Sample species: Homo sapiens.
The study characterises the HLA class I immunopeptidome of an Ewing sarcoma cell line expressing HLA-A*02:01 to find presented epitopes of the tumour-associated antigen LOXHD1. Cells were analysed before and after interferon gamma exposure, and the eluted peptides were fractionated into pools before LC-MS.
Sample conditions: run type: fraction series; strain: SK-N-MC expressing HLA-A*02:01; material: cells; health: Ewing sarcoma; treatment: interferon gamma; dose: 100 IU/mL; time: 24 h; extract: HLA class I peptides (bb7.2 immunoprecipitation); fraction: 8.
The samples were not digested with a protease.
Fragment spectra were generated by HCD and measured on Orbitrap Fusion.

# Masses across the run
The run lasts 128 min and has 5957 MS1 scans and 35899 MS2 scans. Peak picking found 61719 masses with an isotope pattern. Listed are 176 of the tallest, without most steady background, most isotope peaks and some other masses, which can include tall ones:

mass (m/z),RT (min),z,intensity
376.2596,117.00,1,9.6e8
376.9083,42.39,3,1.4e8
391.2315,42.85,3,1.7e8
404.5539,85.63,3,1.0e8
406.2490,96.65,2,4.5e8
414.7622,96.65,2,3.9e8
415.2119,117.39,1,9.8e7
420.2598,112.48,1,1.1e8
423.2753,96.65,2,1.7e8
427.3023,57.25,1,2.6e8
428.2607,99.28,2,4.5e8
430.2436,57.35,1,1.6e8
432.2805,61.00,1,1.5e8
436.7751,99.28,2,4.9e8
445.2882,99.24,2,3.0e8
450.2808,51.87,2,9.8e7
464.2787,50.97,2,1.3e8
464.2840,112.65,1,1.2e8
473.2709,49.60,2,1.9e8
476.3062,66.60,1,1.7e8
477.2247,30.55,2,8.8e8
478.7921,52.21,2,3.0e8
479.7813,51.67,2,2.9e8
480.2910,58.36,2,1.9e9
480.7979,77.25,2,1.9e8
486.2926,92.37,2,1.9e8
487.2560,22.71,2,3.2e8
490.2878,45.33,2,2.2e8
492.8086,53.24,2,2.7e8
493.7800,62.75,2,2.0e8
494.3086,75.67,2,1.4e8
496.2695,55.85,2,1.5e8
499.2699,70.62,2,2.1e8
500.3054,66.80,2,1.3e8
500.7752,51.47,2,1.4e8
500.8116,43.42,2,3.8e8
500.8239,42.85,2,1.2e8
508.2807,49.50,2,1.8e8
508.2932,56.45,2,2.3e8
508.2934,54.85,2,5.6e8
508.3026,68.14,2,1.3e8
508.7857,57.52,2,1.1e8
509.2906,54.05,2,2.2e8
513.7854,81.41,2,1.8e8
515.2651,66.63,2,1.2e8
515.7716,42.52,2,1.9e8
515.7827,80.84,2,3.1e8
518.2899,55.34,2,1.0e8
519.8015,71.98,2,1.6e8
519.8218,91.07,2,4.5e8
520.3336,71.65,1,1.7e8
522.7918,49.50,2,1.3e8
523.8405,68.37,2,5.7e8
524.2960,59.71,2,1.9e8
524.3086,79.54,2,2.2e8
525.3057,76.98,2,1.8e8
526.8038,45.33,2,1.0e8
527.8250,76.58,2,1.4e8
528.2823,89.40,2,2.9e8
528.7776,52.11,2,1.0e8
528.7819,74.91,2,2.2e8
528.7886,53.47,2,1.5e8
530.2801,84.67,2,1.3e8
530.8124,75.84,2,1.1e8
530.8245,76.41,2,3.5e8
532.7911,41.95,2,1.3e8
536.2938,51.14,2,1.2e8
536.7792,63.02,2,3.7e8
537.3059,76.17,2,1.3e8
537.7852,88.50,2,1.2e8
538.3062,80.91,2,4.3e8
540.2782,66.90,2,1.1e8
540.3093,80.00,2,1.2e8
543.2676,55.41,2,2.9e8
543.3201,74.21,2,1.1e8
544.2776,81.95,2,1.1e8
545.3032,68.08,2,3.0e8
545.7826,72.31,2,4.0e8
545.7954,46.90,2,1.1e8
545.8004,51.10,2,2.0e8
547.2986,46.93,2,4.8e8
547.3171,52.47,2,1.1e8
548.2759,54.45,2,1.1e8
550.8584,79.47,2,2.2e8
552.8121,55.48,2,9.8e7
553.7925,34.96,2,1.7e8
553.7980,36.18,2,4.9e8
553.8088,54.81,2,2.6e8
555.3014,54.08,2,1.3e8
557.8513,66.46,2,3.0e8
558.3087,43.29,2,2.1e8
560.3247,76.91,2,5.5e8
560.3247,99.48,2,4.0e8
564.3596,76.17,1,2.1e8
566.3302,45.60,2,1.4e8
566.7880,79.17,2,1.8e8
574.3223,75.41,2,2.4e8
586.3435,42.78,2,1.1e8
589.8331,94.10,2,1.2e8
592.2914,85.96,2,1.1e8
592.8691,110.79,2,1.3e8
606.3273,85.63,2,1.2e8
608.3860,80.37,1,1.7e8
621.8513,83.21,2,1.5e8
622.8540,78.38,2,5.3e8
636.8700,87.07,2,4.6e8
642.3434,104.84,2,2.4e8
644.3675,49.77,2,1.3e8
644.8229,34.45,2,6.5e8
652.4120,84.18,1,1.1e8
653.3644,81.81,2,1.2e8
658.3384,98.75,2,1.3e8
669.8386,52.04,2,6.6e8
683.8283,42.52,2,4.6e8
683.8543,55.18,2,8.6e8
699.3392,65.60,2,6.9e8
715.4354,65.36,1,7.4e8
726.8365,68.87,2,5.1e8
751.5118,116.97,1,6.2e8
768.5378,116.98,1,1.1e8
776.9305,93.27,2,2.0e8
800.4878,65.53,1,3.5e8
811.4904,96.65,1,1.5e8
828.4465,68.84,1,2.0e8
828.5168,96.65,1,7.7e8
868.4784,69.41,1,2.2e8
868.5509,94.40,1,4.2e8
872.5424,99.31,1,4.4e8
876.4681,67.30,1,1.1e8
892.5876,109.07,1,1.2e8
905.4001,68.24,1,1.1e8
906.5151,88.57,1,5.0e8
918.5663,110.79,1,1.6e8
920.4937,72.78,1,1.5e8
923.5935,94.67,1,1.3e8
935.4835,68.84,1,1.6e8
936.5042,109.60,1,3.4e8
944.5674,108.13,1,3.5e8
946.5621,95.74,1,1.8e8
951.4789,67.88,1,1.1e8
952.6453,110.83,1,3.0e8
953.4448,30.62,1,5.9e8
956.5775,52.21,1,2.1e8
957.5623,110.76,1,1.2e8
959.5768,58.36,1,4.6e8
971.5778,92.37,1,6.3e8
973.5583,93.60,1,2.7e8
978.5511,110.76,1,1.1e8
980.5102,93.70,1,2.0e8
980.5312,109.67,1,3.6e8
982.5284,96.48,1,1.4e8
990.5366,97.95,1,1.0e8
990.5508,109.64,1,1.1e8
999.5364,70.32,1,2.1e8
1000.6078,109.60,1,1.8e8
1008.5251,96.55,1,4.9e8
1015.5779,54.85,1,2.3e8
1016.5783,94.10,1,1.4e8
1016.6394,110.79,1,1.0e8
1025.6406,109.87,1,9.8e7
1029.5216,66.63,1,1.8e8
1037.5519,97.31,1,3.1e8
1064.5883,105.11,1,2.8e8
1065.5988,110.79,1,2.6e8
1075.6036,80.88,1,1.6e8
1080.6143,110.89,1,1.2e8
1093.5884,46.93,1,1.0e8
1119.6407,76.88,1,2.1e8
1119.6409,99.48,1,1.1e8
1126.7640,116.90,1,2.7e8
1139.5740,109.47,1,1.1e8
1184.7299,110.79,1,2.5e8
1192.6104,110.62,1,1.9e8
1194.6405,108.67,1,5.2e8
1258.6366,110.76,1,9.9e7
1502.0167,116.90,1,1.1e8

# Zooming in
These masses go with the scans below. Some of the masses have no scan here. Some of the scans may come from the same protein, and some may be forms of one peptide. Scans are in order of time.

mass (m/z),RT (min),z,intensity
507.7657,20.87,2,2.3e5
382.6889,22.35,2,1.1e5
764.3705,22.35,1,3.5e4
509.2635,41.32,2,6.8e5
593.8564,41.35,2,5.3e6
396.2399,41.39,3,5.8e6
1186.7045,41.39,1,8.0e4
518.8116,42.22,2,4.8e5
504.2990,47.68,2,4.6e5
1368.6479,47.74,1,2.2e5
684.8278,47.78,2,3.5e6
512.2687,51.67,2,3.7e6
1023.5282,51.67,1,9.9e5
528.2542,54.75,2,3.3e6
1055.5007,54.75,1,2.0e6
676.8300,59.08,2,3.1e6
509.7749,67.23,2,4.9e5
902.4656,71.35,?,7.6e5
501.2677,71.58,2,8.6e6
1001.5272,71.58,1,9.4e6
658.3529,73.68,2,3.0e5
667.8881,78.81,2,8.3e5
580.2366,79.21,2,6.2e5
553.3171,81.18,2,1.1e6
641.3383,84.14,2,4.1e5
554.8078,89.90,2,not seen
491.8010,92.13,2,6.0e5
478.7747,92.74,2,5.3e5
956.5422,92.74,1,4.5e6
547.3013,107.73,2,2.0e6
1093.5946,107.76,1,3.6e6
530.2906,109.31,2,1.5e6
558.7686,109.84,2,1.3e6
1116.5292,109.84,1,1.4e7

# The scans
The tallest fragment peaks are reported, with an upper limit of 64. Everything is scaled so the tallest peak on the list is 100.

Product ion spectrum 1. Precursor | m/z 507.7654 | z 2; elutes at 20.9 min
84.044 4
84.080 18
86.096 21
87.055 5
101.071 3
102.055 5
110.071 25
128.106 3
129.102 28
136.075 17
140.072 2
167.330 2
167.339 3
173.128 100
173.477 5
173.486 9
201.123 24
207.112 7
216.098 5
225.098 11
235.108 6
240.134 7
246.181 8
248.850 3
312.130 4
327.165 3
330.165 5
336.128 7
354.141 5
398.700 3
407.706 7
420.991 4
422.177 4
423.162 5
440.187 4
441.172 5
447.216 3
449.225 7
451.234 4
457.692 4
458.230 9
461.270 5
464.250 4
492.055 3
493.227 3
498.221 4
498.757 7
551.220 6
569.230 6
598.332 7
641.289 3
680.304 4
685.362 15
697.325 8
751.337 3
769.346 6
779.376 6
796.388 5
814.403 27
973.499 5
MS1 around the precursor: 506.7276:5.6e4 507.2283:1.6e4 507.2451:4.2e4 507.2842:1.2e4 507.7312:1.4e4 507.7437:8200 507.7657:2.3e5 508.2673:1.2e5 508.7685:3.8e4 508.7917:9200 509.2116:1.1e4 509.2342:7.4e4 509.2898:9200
Putative IDs:
- SLESHSQKV	confident
Source protein: G patch domain-containing protein 8 (GPATCH8, Q9UKJ3)
Annotation: 173.128 is a2, 814.403 is y7, 110.071 is Imm-H, 201.123 is b2, 86.096 is Imm-L/I, 84.080 is Imm-K-NH3, 685.362 is y6, 225.098 is int(SH), 246.181 is y2, 449.225 is b8++, 407.706 is y7++, 598.332 is y5, 498.757 is parent-H2O++, 336.128 is int(ESH-H2O), 769.346 is b7, 441.172 is int(ESHS), 461.270 is y4, 796.388 is y7-H2O, 102.055 is Imm-E, 216.098 is int(SQ), 354.141 is int(ESH), 330.165 is b3, 84.044 is Imm-E-H2O, 464.250 is y8++, 312.130 is int(SHS), 440.187 is int(SHSQ), 751.337 is b7-H2O, 398.700 is y7-H2O++, 101.071 is Imm-Q, 641.289 is b6

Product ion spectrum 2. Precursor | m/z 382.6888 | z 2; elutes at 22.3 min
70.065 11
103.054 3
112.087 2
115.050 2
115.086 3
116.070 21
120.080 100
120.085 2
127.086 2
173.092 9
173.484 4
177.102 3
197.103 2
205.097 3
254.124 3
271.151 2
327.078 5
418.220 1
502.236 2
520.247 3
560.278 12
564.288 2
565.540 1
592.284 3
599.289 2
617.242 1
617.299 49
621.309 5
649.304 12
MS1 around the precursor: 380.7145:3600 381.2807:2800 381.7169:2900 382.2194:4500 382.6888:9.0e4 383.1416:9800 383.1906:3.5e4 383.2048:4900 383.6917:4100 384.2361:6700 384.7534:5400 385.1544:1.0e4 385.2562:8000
Putative IDs:
- FGGRSSGP	fairly confident
Source protein: Heterogeneous nuclear ribonucleoprotein A1 (HNRNPA1, P09651) (or a close relative)
Annotation: 120.080 is Imm-F, 617.299 is y7, 116.070 is y1, 649.304 is b7, 560.278 is y6, 70.065 is Imm-P, 173.092 is y2, 621.309 is a7, 592.284 is b6, 177.102 is a2, 205.097 is b2, 564.288 is a6, 271.151 is int(GGR), 112.087 is Imm-R-NH3, 599.289 is y7-H2O, 115.050 is int(GG), 418.220 is b4

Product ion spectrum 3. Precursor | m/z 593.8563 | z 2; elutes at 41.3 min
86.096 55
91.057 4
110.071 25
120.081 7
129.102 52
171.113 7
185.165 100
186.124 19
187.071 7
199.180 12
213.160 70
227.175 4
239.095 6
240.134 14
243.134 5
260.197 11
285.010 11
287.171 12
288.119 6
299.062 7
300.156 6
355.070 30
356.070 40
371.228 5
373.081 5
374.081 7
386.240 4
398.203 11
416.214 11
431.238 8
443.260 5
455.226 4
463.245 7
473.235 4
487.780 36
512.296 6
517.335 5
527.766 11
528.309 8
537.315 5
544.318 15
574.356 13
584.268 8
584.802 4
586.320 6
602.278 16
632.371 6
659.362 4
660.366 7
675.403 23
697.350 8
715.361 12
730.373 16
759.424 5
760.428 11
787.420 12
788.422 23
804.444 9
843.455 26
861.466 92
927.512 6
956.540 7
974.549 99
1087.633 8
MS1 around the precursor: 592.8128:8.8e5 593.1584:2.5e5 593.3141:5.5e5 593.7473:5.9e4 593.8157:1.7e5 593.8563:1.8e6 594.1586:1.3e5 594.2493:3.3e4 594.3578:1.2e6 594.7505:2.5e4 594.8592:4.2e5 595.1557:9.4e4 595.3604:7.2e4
Putative IDs:
- VLLGETGKEKL	confident
Source protein: Small ribosomal subunit protein uS17 (RPS11, P62280)
Annotation: 185.165 is a2, 974.549 is y9, 861.466 is y8, 213.160 is b2, 86.096 is Imm-L/I, 487.780 is y9++, 843.455 is y8-H2O, 675.403 is y6, 186.124 is int(GK), 544.318 is y10++, 574.356 is y5, 287.171 is int(TGK), 787.420 is y7-NH3, 199.180 is int(LL-CO), 260.197 is y2, 416.214 is int(ETGK), 804.444 is y7, 528.309 is b10++, 431.238 is y8++, 1087.633 is y10, 171.113 is int(LG), 956.540 is y9-H2O, 187.071 is int(GE), 927.512 is b9, 300.156 is int(LGE), 288.119 is int(GET), 443.260 is int(GKEK), 517.335 is y4, 371.228 is y3-H2O, 227.175 is int(LL), 386.240 is int(KEK)

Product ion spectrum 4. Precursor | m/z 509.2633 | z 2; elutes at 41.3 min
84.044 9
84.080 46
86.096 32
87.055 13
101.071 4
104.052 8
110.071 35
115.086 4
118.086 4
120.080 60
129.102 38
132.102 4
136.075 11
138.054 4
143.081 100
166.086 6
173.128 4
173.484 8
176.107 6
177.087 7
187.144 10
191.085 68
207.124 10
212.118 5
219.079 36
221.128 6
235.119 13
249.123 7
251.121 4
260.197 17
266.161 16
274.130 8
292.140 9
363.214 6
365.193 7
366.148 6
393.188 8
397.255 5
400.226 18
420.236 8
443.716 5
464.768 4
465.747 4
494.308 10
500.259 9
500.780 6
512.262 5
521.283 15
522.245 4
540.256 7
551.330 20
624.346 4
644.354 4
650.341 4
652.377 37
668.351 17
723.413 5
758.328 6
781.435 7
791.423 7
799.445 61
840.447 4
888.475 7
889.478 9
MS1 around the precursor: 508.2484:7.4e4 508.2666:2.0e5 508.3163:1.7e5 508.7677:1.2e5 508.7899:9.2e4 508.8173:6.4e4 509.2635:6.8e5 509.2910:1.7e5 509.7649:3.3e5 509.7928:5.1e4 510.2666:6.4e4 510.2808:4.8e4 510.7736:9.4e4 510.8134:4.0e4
Putative IDs:
- SMFTGPHKL	confident
Source protein: Dynamin-binding protein (DNMBP, Q6XZF7)
Annotation: 191.085 is a2, 799.445 is y7, 120.080 is Imm-F, 84.080 is Imm-K-NH3, 652.377 is y6, 219.079 is b2, 110.071 is Imm-H, 86.096 is Imm-L/I, 551.330 is y5, 400.226 is y7++, 260.197 is y2, 266.161 is int(HK), 235.119 is int(PH), 207.124 is int(PH-CO), 494.308 is y4, 500.259 is parent-H2O++, 292.140 is int(GPH), 393.188 is int(TGPH), 420.236 is int(GPHK), 104.052 is Imm-M, 781.435 is y7-H2O, 249.123 is int(FT), 363.214 is int(PHK), 221.128 is int(FT-CO), 366.148 is b3, 758.328 is b7, 397.255 is y3, 443.716 is b8++, 132.102 is y1, 465.747 is y8++

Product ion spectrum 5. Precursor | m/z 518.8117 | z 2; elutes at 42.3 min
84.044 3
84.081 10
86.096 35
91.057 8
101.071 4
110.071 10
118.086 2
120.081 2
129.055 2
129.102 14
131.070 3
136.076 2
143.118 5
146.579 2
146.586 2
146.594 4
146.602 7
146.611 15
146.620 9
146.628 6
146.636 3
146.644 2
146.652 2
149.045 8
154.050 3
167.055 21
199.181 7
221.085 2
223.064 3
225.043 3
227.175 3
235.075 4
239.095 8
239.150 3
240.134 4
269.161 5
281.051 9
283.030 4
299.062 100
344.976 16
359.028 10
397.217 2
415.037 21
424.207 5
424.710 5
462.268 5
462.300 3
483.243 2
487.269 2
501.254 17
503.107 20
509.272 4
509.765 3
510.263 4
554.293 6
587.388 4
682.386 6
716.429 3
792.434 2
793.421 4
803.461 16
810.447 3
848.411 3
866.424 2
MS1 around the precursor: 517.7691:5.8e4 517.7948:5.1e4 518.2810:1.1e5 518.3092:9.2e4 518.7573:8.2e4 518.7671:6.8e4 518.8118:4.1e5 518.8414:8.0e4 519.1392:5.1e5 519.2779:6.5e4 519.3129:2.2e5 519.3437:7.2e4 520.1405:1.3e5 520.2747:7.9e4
Putative IDs:
- ILQKGLDHL	confident
Source protein: Cullin-4A (CUL4A, Q13619)
Annotation: 86.096 is Imm-L/I, 84.081 is Imm-K-NH3, 110.071 is Imm-H, 199.181 is a2, 554.293 is y5, 682.386 is y6, 462.268 is y8++, 269.161 is y2, 101.071 is Imm-Q, 793.421 is y7-NH3, 240.134 is y4-H2O++, 810.447 is y7, 84.044 is Imm-Q-NH3, 227.175 is b2, 792.434 is y7-H2O, 397.217 is y7-NH3++

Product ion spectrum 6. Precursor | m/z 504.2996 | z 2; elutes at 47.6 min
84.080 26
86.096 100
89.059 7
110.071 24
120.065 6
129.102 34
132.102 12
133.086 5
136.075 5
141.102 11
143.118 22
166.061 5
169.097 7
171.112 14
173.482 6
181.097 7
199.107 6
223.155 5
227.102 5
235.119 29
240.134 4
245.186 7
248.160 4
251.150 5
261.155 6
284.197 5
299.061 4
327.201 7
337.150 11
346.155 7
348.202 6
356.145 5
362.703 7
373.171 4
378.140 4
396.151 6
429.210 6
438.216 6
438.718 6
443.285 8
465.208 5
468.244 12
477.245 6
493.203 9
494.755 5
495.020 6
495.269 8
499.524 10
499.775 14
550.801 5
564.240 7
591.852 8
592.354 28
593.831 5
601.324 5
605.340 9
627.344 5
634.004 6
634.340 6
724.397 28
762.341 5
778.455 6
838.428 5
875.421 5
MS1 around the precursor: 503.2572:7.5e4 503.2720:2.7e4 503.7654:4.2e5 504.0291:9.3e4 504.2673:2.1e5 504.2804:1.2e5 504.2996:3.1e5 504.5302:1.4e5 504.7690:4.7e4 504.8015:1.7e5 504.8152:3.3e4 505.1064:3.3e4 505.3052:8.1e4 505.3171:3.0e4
Putative IDs:
- GLLPHIEKT	tentative
- VAIPLHASSL	doubtful
Source protein: Trafficking protein particle complex subunit 8 (TRAPPC8, Q9Y2L5), if the peptide is right
Annotation for the first candidate: 86.096 is Imm-L/I, 724.397 is y6, 84.080 is Imm-K-NH3, 110.071 is Imm-H, 143.118 is a2, 171.112 is b2, 605.340 is int(PHIEK), 362.703 is y6++, 120.065 is y1, 348.202 is int(LPH), 477.245 is int(PHIE), 284.197 is b3, 627.344 is y5, 248.160 is y2

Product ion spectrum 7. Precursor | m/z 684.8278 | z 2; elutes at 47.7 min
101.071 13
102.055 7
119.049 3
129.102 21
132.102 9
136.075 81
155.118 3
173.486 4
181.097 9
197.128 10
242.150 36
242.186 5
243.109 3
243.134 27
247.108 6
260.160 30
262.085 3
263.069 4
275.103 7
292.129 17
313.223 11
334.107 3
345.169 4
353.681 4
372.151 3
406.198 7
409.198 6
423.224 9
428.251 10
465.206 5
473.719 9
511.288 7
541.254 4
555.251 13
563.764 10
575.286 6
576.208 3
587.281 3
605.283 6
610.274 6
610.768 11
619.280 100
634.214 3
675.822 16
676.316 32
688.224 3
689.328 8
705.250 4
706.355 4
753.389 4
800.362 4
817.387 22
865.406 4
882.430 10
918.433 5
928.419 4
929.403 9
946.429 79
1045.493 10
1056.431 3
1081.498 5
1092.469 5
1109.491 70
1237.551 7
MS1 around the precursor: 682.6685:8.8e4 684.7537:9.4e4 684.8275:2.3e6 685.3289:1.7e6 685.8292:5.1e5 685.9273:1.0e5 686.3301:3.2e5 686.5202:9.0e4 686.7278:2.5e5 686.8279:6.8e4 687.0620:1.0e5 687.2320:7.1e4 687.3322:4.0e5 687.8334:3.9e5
Putative IDs:
- KLADM[Oxidation]NQEYQL	confident
Source protein: Probable ATP-dependent RNA helicase DDX60 (DDX60, Q8IY21)
Annotation: 619.280 is b10++, 136.075 is Imm-Y, 946.429 is b8, 1109.491 is b9, 242.150 is y2-H2O, 676.316 is parent-NH3++, 260.160 is y2, 243.134 is y2-NH3, 817.387 is b7, 292.129 is int(YQ), 675.822 is parent-H2O++, 101.071 is Imm-Q, 555.251 is b9++, 610.768 is b10-NH3++, 313.223 is b3, 428.251 is b4, 882.430 is b8-CH4SO, 1045.493 is b9-CH4SO, 423.224 is y3, 929.403 is b8-NH3, 132.102 is y1, 473.719 is b8++, 689.328 is b6, 406.198 is y3-NH3, 511.288 is b5-CH4SO, 1237.551 is b10, 102.055 is Imm-E, 575.286 is b5, 610.274 is b10-H2O++, 409.198 is b7++, 1081.498 is a9, 465.206 is b8-NH3++, 242.186 is b2, 1092.469 is b9-NH3, 918.433 is a8, 753.389 is b7-CH4SO, 263.069 is int(DM[Oxidation]), 345.169 is b6++, 928.419 is b8-H2O, 800.362 is b7-NH3, 372.151 is int(NQE), 1056.431 is y8, 334.107 is int(ADM[Oxidation]), 243.109 is int(NQ), 262.085 is int(M[Oxidation]N)

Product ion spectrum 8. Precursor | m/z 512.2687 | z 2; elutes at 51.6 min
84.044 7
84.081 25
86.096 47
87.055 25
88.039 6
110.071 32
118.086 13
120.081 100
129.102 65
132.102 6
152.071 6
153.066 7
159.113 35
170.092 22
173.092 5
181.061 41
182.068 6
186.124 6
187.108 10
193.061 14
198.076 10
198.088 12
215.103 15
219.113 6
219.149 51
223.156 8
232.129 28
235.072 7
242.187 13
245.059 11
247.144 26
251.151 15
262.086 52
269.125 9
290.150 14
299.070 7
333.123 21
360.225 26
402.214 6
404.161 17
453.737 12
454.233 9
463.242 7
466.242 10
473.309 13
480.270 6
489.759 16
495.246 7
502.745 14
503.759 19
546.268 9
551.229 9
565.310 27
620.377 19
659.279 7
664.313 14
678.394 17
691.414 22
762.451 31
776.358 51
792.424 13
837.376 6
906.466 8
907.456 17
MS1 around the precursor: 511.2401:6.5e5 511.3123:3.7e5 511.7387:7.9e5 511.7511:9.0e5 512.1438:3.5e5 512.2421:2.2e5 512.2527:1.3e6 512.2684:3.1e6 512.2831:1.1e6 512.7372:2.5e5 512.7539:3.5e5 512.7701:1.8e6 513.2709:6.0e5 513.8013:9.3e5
Putative IDs:
- NM[Oxidation]AAFLKNV	confident
Source protein: Integrator complex subunit 8 (INTS8, Q75QN2)
Annotation: 120.081 is Imm-F, 262.086 is b2, 86.096 is Imm-L/I, 762.451 is y7, 232.129 is y2, 360.225 is y3, 87.055 is a1, 84.081 is Imm-K-NH3, 691.414 is y6, 333.123 is b3, 503.759 is parent-NH3++, 620.377 is y5, 404.161 is b4, 215.103 is y2-NH3, 290.150 is int(AAF), 664.313 is b6, 118.086 is y1, 242.187 is int(LK), 473.309 is y4, 198.088 is b2-CH4SO, 245.059 is b2-NH3, 551.229 is b5, 269.125 is b3-CH4SO, 480.270 is parent-CH4SO++, 219.113 is int(AF)

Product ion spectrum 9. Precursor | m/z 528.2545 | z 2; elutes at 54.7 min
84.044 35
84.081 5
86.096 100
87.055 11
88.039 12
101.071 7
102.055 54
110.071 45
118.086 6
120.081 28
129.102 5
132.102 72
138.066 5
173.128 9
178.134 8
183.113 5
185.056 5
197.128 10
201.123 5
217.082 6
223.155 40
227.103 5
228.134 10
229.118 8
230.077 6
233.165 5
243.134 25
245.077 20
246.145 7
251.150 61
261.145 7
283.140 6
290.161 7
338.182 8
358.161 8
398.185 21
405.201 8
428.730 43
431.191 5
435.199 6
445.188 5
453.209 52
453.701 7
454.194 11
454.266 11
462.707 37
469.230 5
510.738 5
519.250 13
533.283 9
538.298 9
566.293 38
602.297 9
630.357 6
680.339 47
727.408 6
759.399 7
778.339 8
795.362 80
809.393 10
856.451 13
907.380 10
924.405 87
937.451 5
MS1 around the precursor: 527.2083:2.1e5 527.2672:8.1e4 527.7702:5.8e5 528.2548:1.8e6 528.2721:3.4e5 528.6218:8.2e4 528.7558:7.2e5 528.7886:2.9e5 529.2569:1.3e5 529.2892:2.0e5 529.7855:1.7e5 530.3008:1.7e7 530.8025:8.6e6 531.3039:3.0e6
Putative IDs:
- HLSDLNDEL	confident
Source protein: Probable ATP-dependent RNA helicase DDX60 (DDX60, Q8IY21)
Annotation: 86.096 is Imm-L/I, 924.405 is b8, 795.362 is b7, 132.102 is y1, 251.150 is b2, 102.055 is Imm-E, 453.209 is b4, 680.339 is b6, 110.071 is Imm-H, 223.155 is a2, 566.293 is b5, 462.707 is b8++, 84.044 is Imm-E-H2O, 243.134 is y2-H2O, 398.185 is b7++, 245.077 is int(DE), 519.250 is parent-H2O++, 88.039 is Imm-D, 87.055 is Imm-N, 454.194 is b8-NH3++, 228.134 is int(LN), 907.380 is b8-NH3, 173.128 is int(LS-CO), 538.298 is a5, 229.118 is int(DL), 338.182 is b3, 358.161 is y3-H2O, 778.339 is b7-NH3, 261.145 is y2, 453.701 is b8-H2O++, 217.082 is int(DE-CO), 435.199 is b4-H2O, 230.077 is int(ND), 201.123 is int(LS), 183.113 is int(LS-H2O)

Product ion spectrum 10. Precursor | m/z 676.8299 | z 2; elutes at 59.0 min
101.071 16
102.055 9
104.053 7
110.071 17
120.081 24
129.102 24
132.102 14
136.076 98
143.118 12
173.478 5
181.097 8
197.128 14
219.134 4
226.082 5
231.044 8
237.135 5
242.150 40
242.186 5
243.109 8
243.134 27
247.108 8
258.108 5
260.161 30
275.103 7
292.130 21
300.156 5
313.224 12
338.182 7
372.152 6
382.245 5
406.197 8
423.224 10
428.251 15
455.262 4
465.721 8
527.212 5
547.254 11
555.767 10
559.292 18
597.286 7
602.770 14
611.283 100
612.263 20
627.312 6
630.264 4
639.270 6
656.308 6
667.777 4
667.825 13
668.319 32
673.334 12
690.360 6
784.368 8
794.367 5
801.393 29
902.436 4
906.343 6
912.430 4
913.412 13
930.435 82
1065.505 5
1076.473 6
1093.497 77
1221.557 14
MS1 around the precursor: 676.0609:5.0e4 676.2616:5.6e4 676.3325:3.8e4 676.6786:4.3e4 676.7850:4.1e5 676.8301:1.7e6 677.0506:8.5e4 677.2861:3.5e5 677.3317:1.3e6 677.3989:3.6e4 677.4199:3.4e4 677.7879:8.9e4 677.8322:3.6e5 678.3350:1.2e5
Relative to scan 7, the neutral mass is about 16.00 Da lighter. Shared peaks include that scan's b2, b3, b4, y1, y2 and y3. Moved by the same mass, divided by the ion's charge: that scan's b5 to 559.292, b6 to 673.334, b7 to 801.393, b8 to 930.435, b8++ to 465.721.
Putative IDs:
- KLADMNQEYQL	confident
Source protein: Probable ATP-dependent RNA helicase DDX60 (DDX60, Q8IY21)
Annotation: 611.283 is b10++, 136.076 is Imm-Y, 930.435 is b8, 1093.497 is b9, 242.150 is y2-H2O, 668.319 is parent-NH3++, 260.161 is y2, 801.393 is b7, 243.134 is y2-NH3, 292.130 is int(YQ), 559.292 is b5, 101.071 is Imm-Q, 428.251 is b4, 602.770 is b10-NH3++, 132.102 is y1, 1221.557 is b10, 667.825 is parent-H2O++, 913.412 is b8-NH3, 313.224 is b3, 673.334 is b6, 547.254 is b9++, 423.224 is y3, 102.055 is Imm-E, 784.368 is b7-NH3, 243.109 is int(NQ), 406.197 is y3-NH3, 465.721 is b8++, 104.053 is Imm-M, 656.308 is b6-NH3, 372.152 is int(NQE), 1076.473 is b9-NH3, 300.156 is int(LAD), 242.186 is b2, 794.367 is y6, 1065.505 is a9, 258.108 is int(QE), 912.430 is b8-H2O, 902.436 is a8

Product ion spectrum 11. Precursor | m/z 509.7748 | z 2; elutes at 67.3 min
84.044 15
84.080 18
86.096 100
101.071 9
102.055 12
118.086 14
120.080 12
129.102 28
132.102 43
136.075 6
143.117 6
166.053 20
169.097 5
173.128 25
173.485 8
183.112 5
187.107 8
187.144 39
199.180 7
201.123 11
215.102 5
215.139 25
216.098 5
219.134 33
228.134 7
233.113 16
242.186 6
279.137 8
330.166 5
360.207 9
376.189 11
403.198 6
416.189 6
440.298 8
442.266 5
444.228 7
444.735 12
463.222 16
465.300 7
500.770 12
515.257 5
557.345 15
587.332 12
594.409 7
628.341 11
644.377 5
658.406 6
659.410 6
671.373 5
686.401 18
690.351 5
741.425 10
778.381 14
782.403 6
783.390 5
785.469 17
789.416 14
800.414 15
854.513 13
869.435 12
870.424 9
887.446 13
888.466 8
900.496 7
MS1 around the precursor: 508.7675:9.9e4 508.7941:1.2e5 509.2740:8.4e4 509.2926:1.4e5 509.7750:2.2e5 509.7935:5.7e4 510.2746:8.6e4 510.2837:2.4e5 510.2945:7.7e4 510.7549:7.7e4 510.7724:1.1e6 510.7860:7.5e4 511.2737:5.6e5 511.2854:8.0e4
Putative IDs:
- KAELQTESL	leaning
- TLLNTQESL	doubtful
Annotation for the first candidate: 86.096 is Imm-L/I, 132.102 is y1, 219.134 is y2, 84.080 is Imm-K-NH3, 800.414 is b7, 84.044 is Imm-E-H2O, 887.446 is b8, 500.770 is parent-H2O++, 869.435 is b8-H2O, 102.055 is Imm-E, 201.123 is y2-H2O, 870.424 is b8-NH3, 101.071 is Imm-Q, 444.228 is b8++, 782.403 is b7-H2O, 671.373 is b6, 442.266 is b4, 183.112 is b2-NH3, 783.390 is b7-NH3, 330.166 is y3-H2O
Apparently also in the isolation window: KLPAFSPLM[Oxidation], 2+, precursor 510.28. Ions: 166.053 is y1, 242.186 is b2, 279.137 is y2, 376.189 is y3, 463.222 is y4, 557.345 is b5, 644.377 is b6, 741.425 is b7, 778.381 is y7, 854.513 is b8

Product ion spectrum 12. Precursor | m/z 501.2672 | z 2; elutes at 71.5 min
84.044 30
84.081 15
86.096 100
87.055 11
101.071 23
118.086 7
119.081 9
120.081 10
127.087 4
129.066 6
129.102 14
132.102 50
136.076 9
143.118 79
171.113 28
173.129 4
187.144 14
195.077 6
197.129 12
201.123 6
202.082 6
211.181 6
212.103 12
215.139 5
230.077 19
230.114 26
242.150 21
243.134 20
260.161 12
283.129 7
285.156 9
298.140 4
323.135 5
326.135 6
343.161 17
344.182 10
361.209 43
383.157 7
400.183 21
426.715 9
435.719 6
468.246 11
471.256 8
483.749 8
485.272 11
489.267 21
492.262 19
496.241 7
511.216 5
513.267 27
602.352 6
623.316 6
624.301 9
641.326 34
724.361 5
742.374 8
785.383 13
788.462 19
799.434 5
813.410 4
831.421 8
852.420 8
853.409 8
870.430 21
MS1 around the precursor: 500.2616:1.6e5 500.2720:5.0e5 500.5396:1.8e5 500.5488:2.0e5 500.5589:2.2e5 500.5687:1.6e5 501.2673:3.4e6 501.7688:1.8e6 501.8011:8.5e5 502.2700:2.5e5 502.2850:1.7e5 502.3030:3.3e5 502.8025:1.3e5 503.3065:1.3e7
Putative IDs:
- GLNDLQTQL	confident
Source protein: Probable ATP-dependent RNA helicase DDX60 (DDX60, Q8IY21)
Annotation: 86.096 is Imm-L/I, 143.118 is a2, 132.102 is y1, 361.209 is y3, 641.326 is b6, 84.044 is Imm-Q-NH3, 171.113 is b2, 513.267 is b5, 230.114 is int(QT), 101.071 is Imm-Q, 870.430 is b8, 242.150 is y2-H2O, 400.183 is b4, 489.267 is y4, 243.134 is y2-NH3, 492.262 is parent-H2O++, 230.077 is int(ND), 343.161 is int(LND), 260.161 is y2, 212.103 is int(QT-H2O), 87.055 is Imm-N, 485.272 is a5, 344.182 is y3-NH3, 624.301 is b6-NH3, 285.156 is b3, 831.421 is y7, 471.256 is y4-H2O, 853.409 is b8-NH3, 742.374 is b7, 852.420 is b8-H2O, 383.157 is b4-NH3, 496.241 is b5-NH3, 202.082 is int(ND-CO), 602.352 is y5, 623.316 is b6-H2O, 724.361 is b7-H2O, 813.410 is y7-H2O

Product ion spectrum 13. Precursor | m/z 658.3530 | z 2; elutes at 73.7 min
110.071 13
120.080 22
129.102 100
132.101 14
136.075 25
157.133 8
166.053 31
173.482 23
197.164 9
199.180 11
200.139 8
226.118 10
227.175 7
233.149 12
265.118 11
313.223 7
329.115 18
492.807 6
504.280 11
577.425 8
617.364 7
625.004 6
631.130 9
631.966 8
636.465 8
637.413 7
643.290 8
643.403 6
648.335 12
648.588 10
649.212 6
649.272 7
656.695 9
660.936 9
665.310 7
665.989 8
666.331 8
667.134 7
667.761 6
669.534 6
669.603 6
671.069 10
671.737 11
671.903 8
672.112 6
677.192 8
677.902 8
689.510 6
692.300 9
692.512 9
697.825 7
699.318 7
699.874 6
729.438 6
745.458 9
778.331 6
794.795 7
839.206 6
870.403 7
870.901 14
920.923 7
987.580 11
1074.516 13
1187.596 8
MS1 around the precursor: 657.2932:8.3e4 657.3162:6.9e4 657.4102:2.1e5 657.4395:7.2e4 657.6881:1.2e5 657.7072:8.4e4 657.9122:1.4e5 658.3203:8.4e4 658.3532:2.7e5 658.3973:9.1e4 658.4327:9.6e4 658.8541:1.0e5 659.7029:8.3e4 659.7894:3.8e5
Putative IDs:
- KLFDKLLEYM[Oxidation]	confident
Source protein: Apoptosis inhibitor 5 (API5, Q9BZZ5)
Annotation: 166.053 is y1, 136.075 is Imm-Y, 120.080 is Imm-F, 329.115 is y2, 1074.516 is y8, 504.280 is b4, 987.580 is b8, 265.118 is y2-CH4SO, 745.458 is b6, 1187.596 is y9

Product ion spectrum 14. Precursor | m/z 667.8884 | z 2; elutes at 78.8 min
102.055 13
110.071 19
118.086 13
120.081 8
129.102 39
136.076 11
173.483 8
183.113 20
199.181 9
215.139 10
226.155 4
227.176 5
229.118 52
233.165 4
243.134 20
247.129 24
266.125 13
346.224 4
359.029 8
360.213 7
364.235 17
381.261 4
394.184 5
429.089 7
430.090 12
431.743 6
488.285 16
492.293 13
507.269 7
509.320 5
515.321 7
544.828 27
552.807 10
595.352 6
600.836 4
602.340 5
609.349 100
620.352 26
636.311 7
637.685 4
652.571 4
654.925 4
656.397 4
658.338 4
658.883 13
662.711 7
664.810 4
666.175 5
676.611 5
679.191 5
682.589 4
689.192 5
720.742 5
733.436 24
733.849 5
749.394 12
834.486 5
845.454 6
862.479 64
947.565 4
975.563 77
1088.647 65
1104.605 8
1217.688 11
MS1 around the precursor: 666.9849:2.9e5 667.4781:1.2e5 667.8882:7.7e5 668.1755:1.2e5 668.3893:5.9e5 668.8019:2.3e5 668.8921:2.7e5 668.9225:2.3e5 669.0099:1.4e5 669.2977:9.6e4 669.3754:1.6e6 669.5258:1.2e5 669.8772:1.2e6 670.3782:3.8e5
Putative IDs:
- LIHQQIELLEV	confident
Source protein: Phospholipid scramblase 1 (PLSCR1, O15162) (or a close relative)
Annotation: 609.349 is b10++, 975.563 is b8, 1088.647 is b9, 862.479 is b7, 229.118 is y2-H2O, 544.828 is b9++, 620.352 is b5, 247.129 is y2, 733.436 is b6, 243.134 is int(IE), 110.071 is Imm-H, 364.235 is b3, 488.285 is b8++, 266.125 is int(HQ), 492.293 is b4, 102.055 is Imm-E, 118.086 is y1, 658.883 is parent-H2O++, 1217.688 is b10, 215.139 is int(IE-CO), 199.181 is a2, 507.269 is int(IHQQ), 360.213 is y3, 431.743 is b7++, 845.454 is b7-NH3, 394.184 is int(HQQ), 227.176 is b2, 602.340 is y5, 834.486 is a7, 346.224 is b3-H2O, 947.565 is a8, 600.836 is b10-NH3++

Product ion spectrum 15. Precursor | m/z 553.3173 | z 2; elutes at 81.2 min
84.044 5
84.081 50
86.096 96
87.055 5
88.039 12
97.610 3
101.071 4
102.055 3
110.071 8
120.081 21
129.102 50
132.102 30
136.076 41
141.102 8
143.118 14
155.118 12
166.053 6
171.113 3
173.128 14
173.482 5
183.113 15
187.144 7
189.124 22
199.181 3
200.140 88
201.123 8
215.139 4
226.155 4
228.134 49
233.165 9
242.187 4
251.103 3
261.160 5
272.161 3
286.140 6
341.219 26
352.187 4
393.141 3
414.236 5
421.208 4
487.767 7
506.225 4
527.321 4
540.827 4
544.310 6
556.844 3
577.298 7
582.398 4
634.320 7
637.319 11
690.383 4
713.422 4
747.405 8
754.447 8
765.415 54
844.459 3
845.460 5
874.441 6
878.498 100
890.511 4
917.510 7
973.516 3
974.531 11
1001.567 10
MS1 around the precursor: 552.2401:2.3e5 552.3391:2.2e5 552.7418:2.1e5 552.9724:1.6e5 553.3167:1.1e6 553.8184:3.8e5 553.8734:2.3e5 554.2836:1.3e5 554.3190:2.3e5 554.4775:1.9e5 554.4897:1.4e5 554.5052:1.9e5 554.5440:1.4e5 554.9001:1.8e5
Putative IDs:
- NLIKLGDYGL	confident
Source protein: Serine/threonine-protein kinase Nek9 (NEK9, Q8TD19)
Annotation: 878.498 is y8, 86.096 is Imm-L/I, 200.140 is a2, 765.415 is y7, 84.081 is Imm-K-NH3, 228.134 is b2, 136.076 is Imm-Y, 132.102 is y1, 341.219 is b3, 189.124 is y2, 88.039 is Imm-D, 637.319 is y6, 974.531 is b9, 754.447 is b7, 747.405 is y7-H2O, 917.510 is b8, 487.767 is b9++, 544.310 is parent-H2O++, 286.140 is int(LGD), 87.055 is a1, 414.236 is int(KLGD), 242.187 is int(IK), 352.187 is y3, 582.398 is b5, 506.225 is y5-H2O, 393.141 is int(GDYG), 171.113 is y2-H2O

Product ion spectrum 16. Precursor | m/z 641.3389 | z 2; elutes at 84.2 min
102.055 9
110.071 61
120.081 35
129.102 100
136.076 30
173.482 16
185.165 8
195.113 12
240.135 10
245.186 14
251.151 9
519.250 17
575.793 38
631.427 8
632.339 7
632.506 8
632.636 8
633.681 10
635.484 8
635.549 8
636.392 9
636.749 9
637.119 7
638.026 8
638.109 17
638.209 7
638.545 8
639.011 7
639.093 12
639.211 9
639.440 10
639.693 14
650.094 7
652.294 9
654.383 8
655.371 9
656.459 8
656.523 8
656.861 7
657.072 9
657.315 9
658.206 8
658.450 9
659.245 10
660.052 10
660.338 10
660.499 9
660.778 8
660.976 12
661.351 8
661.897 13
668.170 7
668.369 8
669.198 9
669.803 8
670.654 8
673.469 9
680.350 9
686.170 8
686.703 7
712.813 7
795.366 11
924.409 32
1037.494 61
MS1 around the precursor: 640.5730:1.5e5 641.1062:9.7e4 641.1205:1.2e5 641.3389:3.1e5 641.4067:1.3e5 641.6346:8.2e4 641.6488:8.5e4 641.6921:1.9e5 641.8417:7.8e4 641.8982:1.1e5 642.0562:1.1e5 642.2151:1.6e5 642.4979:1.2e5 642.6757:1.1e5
Against scan 9, this peptide measures about 226.17 Da heavier. Shared peaks include scan 9's b2, b7 and b8. Moved by the same mass, divided by the ion's charge: scan 9's b8++ to 575.793 (b10++ here).
Putative IDs:
- HLSDLNDELLL	confident
Source protein: Probable ATP-dependent RNA helicase DDX60 (DDX60, Q8IY21)
Annotation: 110.071 is Imm-H, 1037.494 is b9, 575.793 is b10++, 924.409 is b8, 519.250 is b9++, 245.186 is y2, 795.366 is b7, 251.151 is b2, 102.055 is Imm-E, 632.339 is parent-H2O++

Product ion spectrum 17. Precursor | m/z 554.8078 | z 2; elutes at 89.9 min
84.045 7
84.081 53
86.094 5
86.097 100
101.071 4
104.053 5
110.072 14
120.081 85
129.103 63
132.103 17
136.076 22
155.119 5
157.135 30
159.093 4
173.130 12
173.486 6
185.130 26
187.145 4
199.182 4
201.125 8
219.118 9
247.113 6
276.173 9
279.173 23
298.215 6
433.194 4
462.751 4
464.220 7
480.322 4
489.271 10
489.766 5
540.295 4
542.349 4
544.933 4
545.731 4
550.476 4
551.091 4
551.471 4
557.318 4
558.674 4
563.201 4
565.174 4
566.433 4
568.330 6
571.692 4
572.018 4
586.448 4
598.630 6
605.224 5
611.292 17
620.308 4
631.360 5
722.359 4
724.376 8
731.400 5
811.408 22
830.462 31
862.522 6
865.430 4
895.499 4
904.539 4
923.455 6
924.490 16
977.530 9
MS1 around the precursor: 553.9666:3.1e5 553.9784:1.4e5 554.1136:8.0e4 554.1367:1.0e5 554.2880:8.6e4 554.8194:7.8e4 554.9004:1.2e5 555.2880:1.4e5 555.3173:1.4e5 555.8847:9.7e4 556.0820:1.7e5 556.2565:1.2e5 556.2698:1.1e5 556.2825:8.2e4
Putative IDs:
- ALLSIFKMDA	confident
Source protein: Apoptosis inhibitor 5 (API5, Q9BZZ5)
Annotation: 86.097 is Imm-L/I, 120.081 is Imm-F, 84.081 is Imm-K-NH3, 157.135 is a2, 185.130 is b2, 811.408 is y7, 611.292 is y5, 924.490 is y8, 173.130 is int(LS-CO), 276.173 is int(FK), 201.125 is int(LS), 724.376 is y6, 464.220 is y4, 298.215 is b3, 104.053 is Imm-M, 480.322 is b5-H2O, 462.751 is y8++, 904.539 is b8

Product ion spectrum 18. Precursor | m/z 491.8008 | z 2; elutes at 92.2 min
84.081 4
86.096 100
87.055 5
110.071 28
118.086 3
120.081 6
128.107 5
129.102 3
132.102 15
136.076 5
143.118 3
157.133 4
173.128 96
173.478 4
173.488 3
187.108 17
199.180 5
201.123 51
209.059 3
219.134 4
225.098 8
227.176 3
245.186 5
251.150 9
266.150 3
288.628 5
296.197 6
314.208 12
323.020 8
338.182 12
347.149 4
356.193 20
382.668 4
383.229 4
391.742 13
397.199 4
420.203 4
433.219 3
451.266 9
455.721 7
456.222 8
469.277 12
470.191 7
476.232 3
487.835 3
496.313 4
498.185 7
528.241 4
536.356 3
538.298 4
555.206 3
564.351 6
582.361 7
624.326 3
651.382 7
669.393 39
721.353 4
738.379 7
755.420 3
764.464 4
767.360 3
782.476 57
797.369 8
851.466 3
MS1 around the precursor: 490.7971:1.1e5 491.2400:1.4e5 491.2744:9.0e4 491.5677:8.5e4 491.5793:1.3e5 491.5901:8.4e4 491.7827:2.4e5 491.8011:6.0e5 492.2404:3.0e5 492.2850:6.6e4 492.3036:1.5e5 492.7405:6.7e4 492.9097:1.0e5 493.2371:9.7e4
Putative IDs:
- SIIVTLHIS	fairly confident
Annotation: 86.096 is Imm-L/I, 173.128 is a2, 782.476 is y7, 201.123 is b2, 669.393 is y6, 110.071 is Imm-H, 356.193 is y3, 391.742 is y7++, 314.208 is b3, 469.277 is y4, 338.182 is y3-H2O, 451.266 is y4-H2O, 251.150 is int(LH), 651.382 is y6-H2O, 296.197 is b3-H2O, 199.180 is int(II-CO), 764.464 is b7, 219.134 is y2, 496.313 is b5-H2O, 227.176 is int(II)

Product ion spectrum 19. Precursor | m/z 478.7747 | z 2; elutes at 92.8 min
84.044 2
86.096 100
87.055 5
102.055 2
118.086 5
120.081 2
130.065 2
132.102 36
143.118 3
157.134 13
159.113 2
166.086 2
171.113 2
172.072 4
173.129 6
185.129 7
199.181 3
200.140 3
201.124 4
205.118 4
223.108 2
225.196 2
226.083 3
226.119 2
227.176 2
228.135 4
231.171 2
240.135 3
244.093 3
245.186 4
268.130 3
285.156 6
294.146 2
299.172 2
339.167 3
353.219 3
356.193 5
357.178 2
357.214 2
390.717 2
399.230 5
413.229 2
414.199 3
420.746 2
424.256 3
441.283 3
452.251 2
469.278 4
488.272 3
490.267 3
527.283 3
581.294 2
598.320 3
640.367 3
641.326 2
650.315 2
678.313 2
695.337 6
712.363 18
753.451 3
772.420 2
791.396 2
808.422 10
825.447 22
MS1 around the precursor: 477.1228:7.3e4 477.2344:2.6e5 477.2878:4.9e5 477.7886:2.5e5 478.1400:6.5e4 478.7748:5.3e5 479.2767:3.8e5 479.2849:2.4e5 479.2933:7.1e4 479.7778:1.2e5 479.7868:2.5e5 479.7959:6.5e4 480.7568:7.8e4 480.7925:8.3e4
Putative IDs:
- ALNGLENIL	confident
Source protein: Importin subunit alpha-5 (KPNA1, P52294) (or a close relative)
Annotation: 86.096 is Imm-L/I, 132.102 is y1, 825.447 is b8, 712.363 is b7, 157.134 is a2, 808.422 is b8-NH3, 185.129 is b2, 695.337 is b7-NH3, 285.156 is int(LNG), 87.055 is Imm-N, 356.193 is b4, 228.135 is int(LN), 172.072 is int(NG), 245.186 is y2, 469.278 is b5, 143.118 is int(GL-CO), 488.272 is y4, 441.283 is a5, 244.093 is int(EN), 640.367 is y6-H2O, 414.199 is int(NGLE), 200.140 is int(LN-CO), 598.320 is b6, 339.167 is b4-NH3, 226.083 is int(EN-H2O), 452.251 is b5-NH3, 227.176 is y2-H2O, 102.055 is Imm-E, 299.172 is b3, 171.113 is int(GL), 357.178 is int(LEN), 84.044 is Imm-E-H2O, 581.294 is b6-NH3, 772.420 is y7

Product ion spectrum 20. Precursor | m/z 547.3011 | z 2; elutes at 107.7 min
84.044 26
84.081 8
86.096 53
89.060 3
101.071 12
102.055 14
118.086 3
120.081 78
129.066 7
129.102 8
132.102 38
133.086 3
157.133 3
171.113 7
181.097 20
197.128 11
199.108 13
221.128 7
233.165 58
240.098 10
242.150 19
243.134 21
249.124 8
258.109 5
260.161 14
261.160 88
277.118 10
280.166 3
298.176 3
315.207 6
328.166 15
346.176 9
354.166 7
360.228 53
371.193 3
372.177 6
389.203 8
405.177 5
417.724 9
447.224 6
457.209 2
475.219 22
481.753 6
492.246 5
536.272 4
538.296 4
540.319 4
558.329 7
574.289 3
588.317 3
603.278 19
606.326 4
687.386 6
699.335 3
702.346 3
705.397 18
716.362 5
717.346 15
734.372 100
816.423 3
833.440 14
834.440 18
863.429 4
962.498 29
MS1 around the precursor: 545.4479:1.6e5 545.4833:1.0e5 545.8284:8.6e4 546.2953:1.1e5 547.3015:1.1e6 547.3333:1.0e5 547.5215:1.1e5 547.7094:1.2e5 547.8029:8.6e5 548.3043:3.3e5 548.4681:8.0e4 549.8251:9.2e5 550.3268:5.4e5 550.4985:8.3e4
Putative IDs:
- FLVPTFEQL	confident
Source protein: Ribosomal biogenesis protein LAS1L (LAS1L, Q9Y4W2)
Annotation: 734.372 is y6, 261.160 is b2, 120.081 is Imm-F, 233.165 is a2, 86.096 is Imm-L/I, 360.228 is b3, 132.102 is y1, 962.498 is b8, 84.044 is Imm-E-H2O, 475.219 is int(PTFE), 243.134 is y2-NH3, 181.097 is int(PT-H2O), 603.278 is int(PTFEQ), 242.150 is y2-H2O, 834.440 is b7, 705.397 is b6, 717.346 is y6-NH3, 328.166 is int(PTF-H2O), 102.055 is Imm-E, 260.161 is y2, 833.440 is y7, 199.108 is int(PT), 101.071 is Imm-Q, 197.128 is int(VP), 240.098 is int(EQ-H2O), 277.118 is int(FE), 346.176 is int(PTF), 249.124 is int(TF), 389.203 is y3, 171.113 is int(PT-CO), 221.128 is int(TF-CO), 558.329 is b5, 372.177 is y3-NH3, 687.386 is b6-H2O, 405.177 is int(FEQ), 716.362 is y6-H2O, 258.109 is int(EQ), 538.296 is parent-H2O++, 540.319 is b5-H2O, 536.272 is y4, 371.193 is y3-H2O, 298.176 is int(VPT), 816.423 is b7-H2O, 280.166 is int(VPT-H2O)

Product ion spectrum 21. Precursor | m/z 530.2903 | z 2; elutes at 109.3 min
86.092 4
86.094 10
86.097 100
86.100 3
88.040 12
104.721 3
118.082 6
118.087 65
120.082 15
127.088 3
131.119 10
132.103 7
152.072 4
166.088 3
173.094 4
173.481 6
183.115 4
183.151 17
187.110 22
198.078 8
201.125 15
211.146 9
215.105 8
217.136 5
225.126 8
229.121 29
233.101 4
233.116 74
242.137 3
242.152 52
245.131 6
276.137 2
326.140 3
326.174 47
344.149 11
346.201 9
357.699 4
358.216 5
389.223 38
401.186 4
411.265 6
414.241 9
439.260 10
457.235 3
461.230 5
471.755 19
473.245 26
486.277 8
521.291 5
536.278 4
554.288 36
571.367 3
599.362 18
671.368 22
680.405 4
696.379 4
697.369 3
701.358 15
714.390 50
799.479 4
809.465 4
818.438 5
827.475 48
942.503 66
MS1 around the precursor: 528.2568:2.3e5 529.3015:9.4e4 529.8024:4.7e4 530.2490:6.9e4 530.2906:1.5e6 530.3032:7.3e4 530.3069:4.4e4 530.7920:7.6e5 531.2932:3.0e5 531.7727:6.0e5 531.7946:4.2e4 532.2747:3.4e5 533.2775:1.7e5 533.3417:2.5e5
Putative IDs:
- IQFPLDLDV	leaning
- LQFPLDLDV	doubtful
Source protein: Phospholipid scramblase 1 (PLSCR1, O15162) (or a close relative)
Annotation for the first candidate: 86.097 is Imm-L/I, 233.116 is y2, 942.503 is b8, 118.087 is y1, 242.152 is b2, 714.390 is b6, 827.475 is b7, 326.174 is int(PLD), 389.223 is b3, 554.288 is int(PLDLD), 229.121 is int(LD), 473.245 is int(FPLD), 671.368 is y6, 599.362 is b5, 183.151 is int(PL-CO), 201.125 is int(LD-CO), 120.082 is Imm-F, 88.040 is Imm-D, 344.149 is int(DLD), 439.260 is int(PLDL), 346.201 is y3, 211.146 is int(PL), 486.277 is b4, 215.105 is y2-H2O, 225.126 is b2-NH3, 245.131 is int(FP), 818.438 is y7, 521.291 is parent-H2O++, 461.230 is y4, 217.136 is int(FP-CO), 358.216 is int(FPL), 799.479 is a7, 809.465 is b7-H2O, 696.379 is b6-H2O, 697.369 is b6-NH3, 571.367 is a5, 457.235 is int(LDLD), 276.137 is int(QF)

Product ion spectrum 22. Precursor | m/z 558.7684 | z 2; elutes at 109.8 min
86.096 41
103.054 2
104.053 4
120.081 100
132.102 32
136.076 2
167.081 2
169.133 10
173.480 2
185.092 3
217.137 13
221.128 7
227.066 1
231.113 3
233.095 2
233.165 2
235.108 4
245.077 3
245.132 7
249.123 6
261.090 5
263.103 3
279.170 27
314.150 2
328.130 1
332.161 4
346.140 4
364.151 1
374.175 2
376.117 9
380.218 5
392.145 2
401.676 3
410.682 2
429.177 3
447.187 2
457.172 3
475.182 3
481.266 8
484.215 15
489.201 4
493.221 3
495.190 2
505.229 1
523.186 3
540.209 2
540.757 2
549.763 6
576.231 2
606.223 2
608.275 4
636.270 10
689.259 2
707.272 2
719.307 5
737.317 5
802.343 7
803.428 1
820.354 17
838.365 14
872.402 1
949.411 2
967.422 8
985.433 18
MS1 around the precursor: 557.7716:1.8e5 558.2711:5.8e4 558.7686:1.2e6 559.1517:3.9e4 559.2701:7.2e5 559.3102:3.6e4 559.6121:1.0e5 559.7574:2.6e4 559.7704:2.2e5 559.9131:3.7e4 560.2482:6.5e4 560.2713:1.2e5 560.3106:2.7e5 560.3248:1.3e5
Putative IDs:
- IMEDFTTFL	confident
Source protein: Probable ATP-dependent RNA helicase DDX60 (DDX60, Q8IY21)
Annotation: 120.081 is Imm-F, 86.096 is Imm-L/I, 132.102 is y1, 279.170 is y2, 985.433 is b8, 820.354 is b7-H2O, 838.365 is b7, 217.137 is a2, 636.270 is b5, 376.117 is int(MED), 967.422 is b8-H2O, 481.266 is y4, 221.128 is int(FT-CO), 245.132 is b2, 549.763 is parent-H2O++, 249.123 is int(FT), 380.218 is y3, 737.317 is b6, 261.090 is int(ME), 719.307 is b6-H2O, 346.140 is int(DFT-H2O), 489.201 is b4, 104.053 is Imm-M, 608.275 is a5, 235.108 is int(DF-CO), 245.077 is int(ED), 523.186 is int(MEDF), 231.113 is int(FT-H2O), 263.103 is int(DF), 374.175 is b3, 233.095 is int(ME-CO), 392.145 is int(EDF), 227.066 is int(ED-H2O), 364.151 is int(DFT), 872.402 is y7

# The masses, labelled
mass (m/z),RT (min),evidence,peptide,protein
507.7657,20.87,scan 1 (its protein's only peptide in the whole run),SLESHSQKV,GPATCH8 (rests on one peptide)
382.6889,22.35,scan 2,FGGRSSGP,HNRNPA1 (or a close relative)
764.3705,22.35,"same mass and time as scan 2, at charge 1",FGGRSSGP,HNRNPA1 (or a close relative)
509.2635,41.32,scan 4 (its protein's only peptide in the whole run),SMFTGPHKL,DNMBP (rests on one peptide)
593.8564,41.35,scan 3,VLLGETGKEKL,RPS11
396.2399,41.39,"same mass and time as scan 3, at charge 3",VLLGETGKEKL,RPS11
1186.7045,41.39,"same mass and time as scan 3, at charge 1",VLLGETGKEKL,RPS11
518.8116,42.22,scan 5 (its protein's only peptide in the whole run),ILQKGLDHL,CUL4A (rests on one peptide)
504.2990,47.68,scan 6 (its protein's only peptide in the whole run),GLLPHIEKT (uncertain),"TRAPPC8, if the peptide is right (rests on one peptide)"
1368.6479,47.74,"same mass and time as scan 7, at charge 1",KLADM[Oxidation]NQEYQL,DDX60
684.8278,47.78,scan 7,KLADM[Oxidation]NQEYQL,DDX60
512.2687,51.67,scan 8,NM[Oxidation]AAFLKNV,INTS8
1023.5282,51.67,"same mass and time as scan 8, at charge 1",NM[Oxidation]AAFLKNV,INTS8
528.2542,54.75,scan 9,HLSDLNDEL,DDX60
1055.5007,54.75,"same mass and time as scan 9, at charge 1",HLSDLNDEL,DDX60
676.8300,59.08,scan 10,KLADMNQEYQL,DDX60
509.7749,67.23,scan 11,KAELQTESL (uncertain),-
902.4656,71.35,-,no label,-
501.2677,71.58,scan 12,GLNDLQTQL,DDX60
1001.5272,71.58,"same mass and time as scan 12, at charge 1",GLNDLQTQL,DDX60
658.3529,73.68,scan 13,KLFDKLLEYM[Oxidation],API5
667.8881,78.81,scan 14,LIHQQIELLEV,PLSCR1 (or a close relative)
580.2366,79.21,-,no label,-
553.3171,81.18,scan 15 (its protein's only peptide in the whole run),NLIKLGDYGL,NEK9 (rests on one peptide)
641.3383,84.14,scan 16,HLSDLNDELLL,DDX60
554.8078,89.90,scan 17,ALLSIFKMDA,API5
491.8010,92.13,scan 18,SIIVTLHIS,-
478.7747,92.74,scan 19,ALNGLENIL,KPNA1 (or a close relative)
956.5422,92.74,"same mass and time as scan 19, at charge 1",ALNGLENIL,KPNA1 (or a close relative)
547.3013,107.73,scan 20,FLVPTFEQL,LAS1L
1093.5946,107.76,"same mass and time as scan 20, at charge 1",FLVPTFEQL,LAS1L
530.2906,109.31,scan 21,IQFPLDLDV (I or L uncertain),PLSCR1 (or a close relative)
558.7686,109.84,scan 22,IMEDFTTFL,DDX60
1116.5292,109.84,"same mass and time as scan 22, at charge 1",IMEDFTTFL,DDX60

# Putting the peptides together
- Scans 7, 9, 10, 12, 16 and 22: 5 peptides of Probable ATP-dependent RNA helicase DDX60 (DDX60, Q8IY21). These scans cover residues 149-157, 371-381, 1532-1540 and 1545-1555 of its 1712 residues.
- Scans 13 and 17: 2 peptides of Apoptosis inhibitor 5 (API5, Q9BZZ5). These scans cover residues 120-129 and 309-318 of its 524 residues.
- Scans 14 and 21: 2 peptides of Phospholipid scramblase 1 (PLSCR1, O15162). These scans cover residues 109-119 and 279-287 of its 318 residues. Each could also come from a close relative.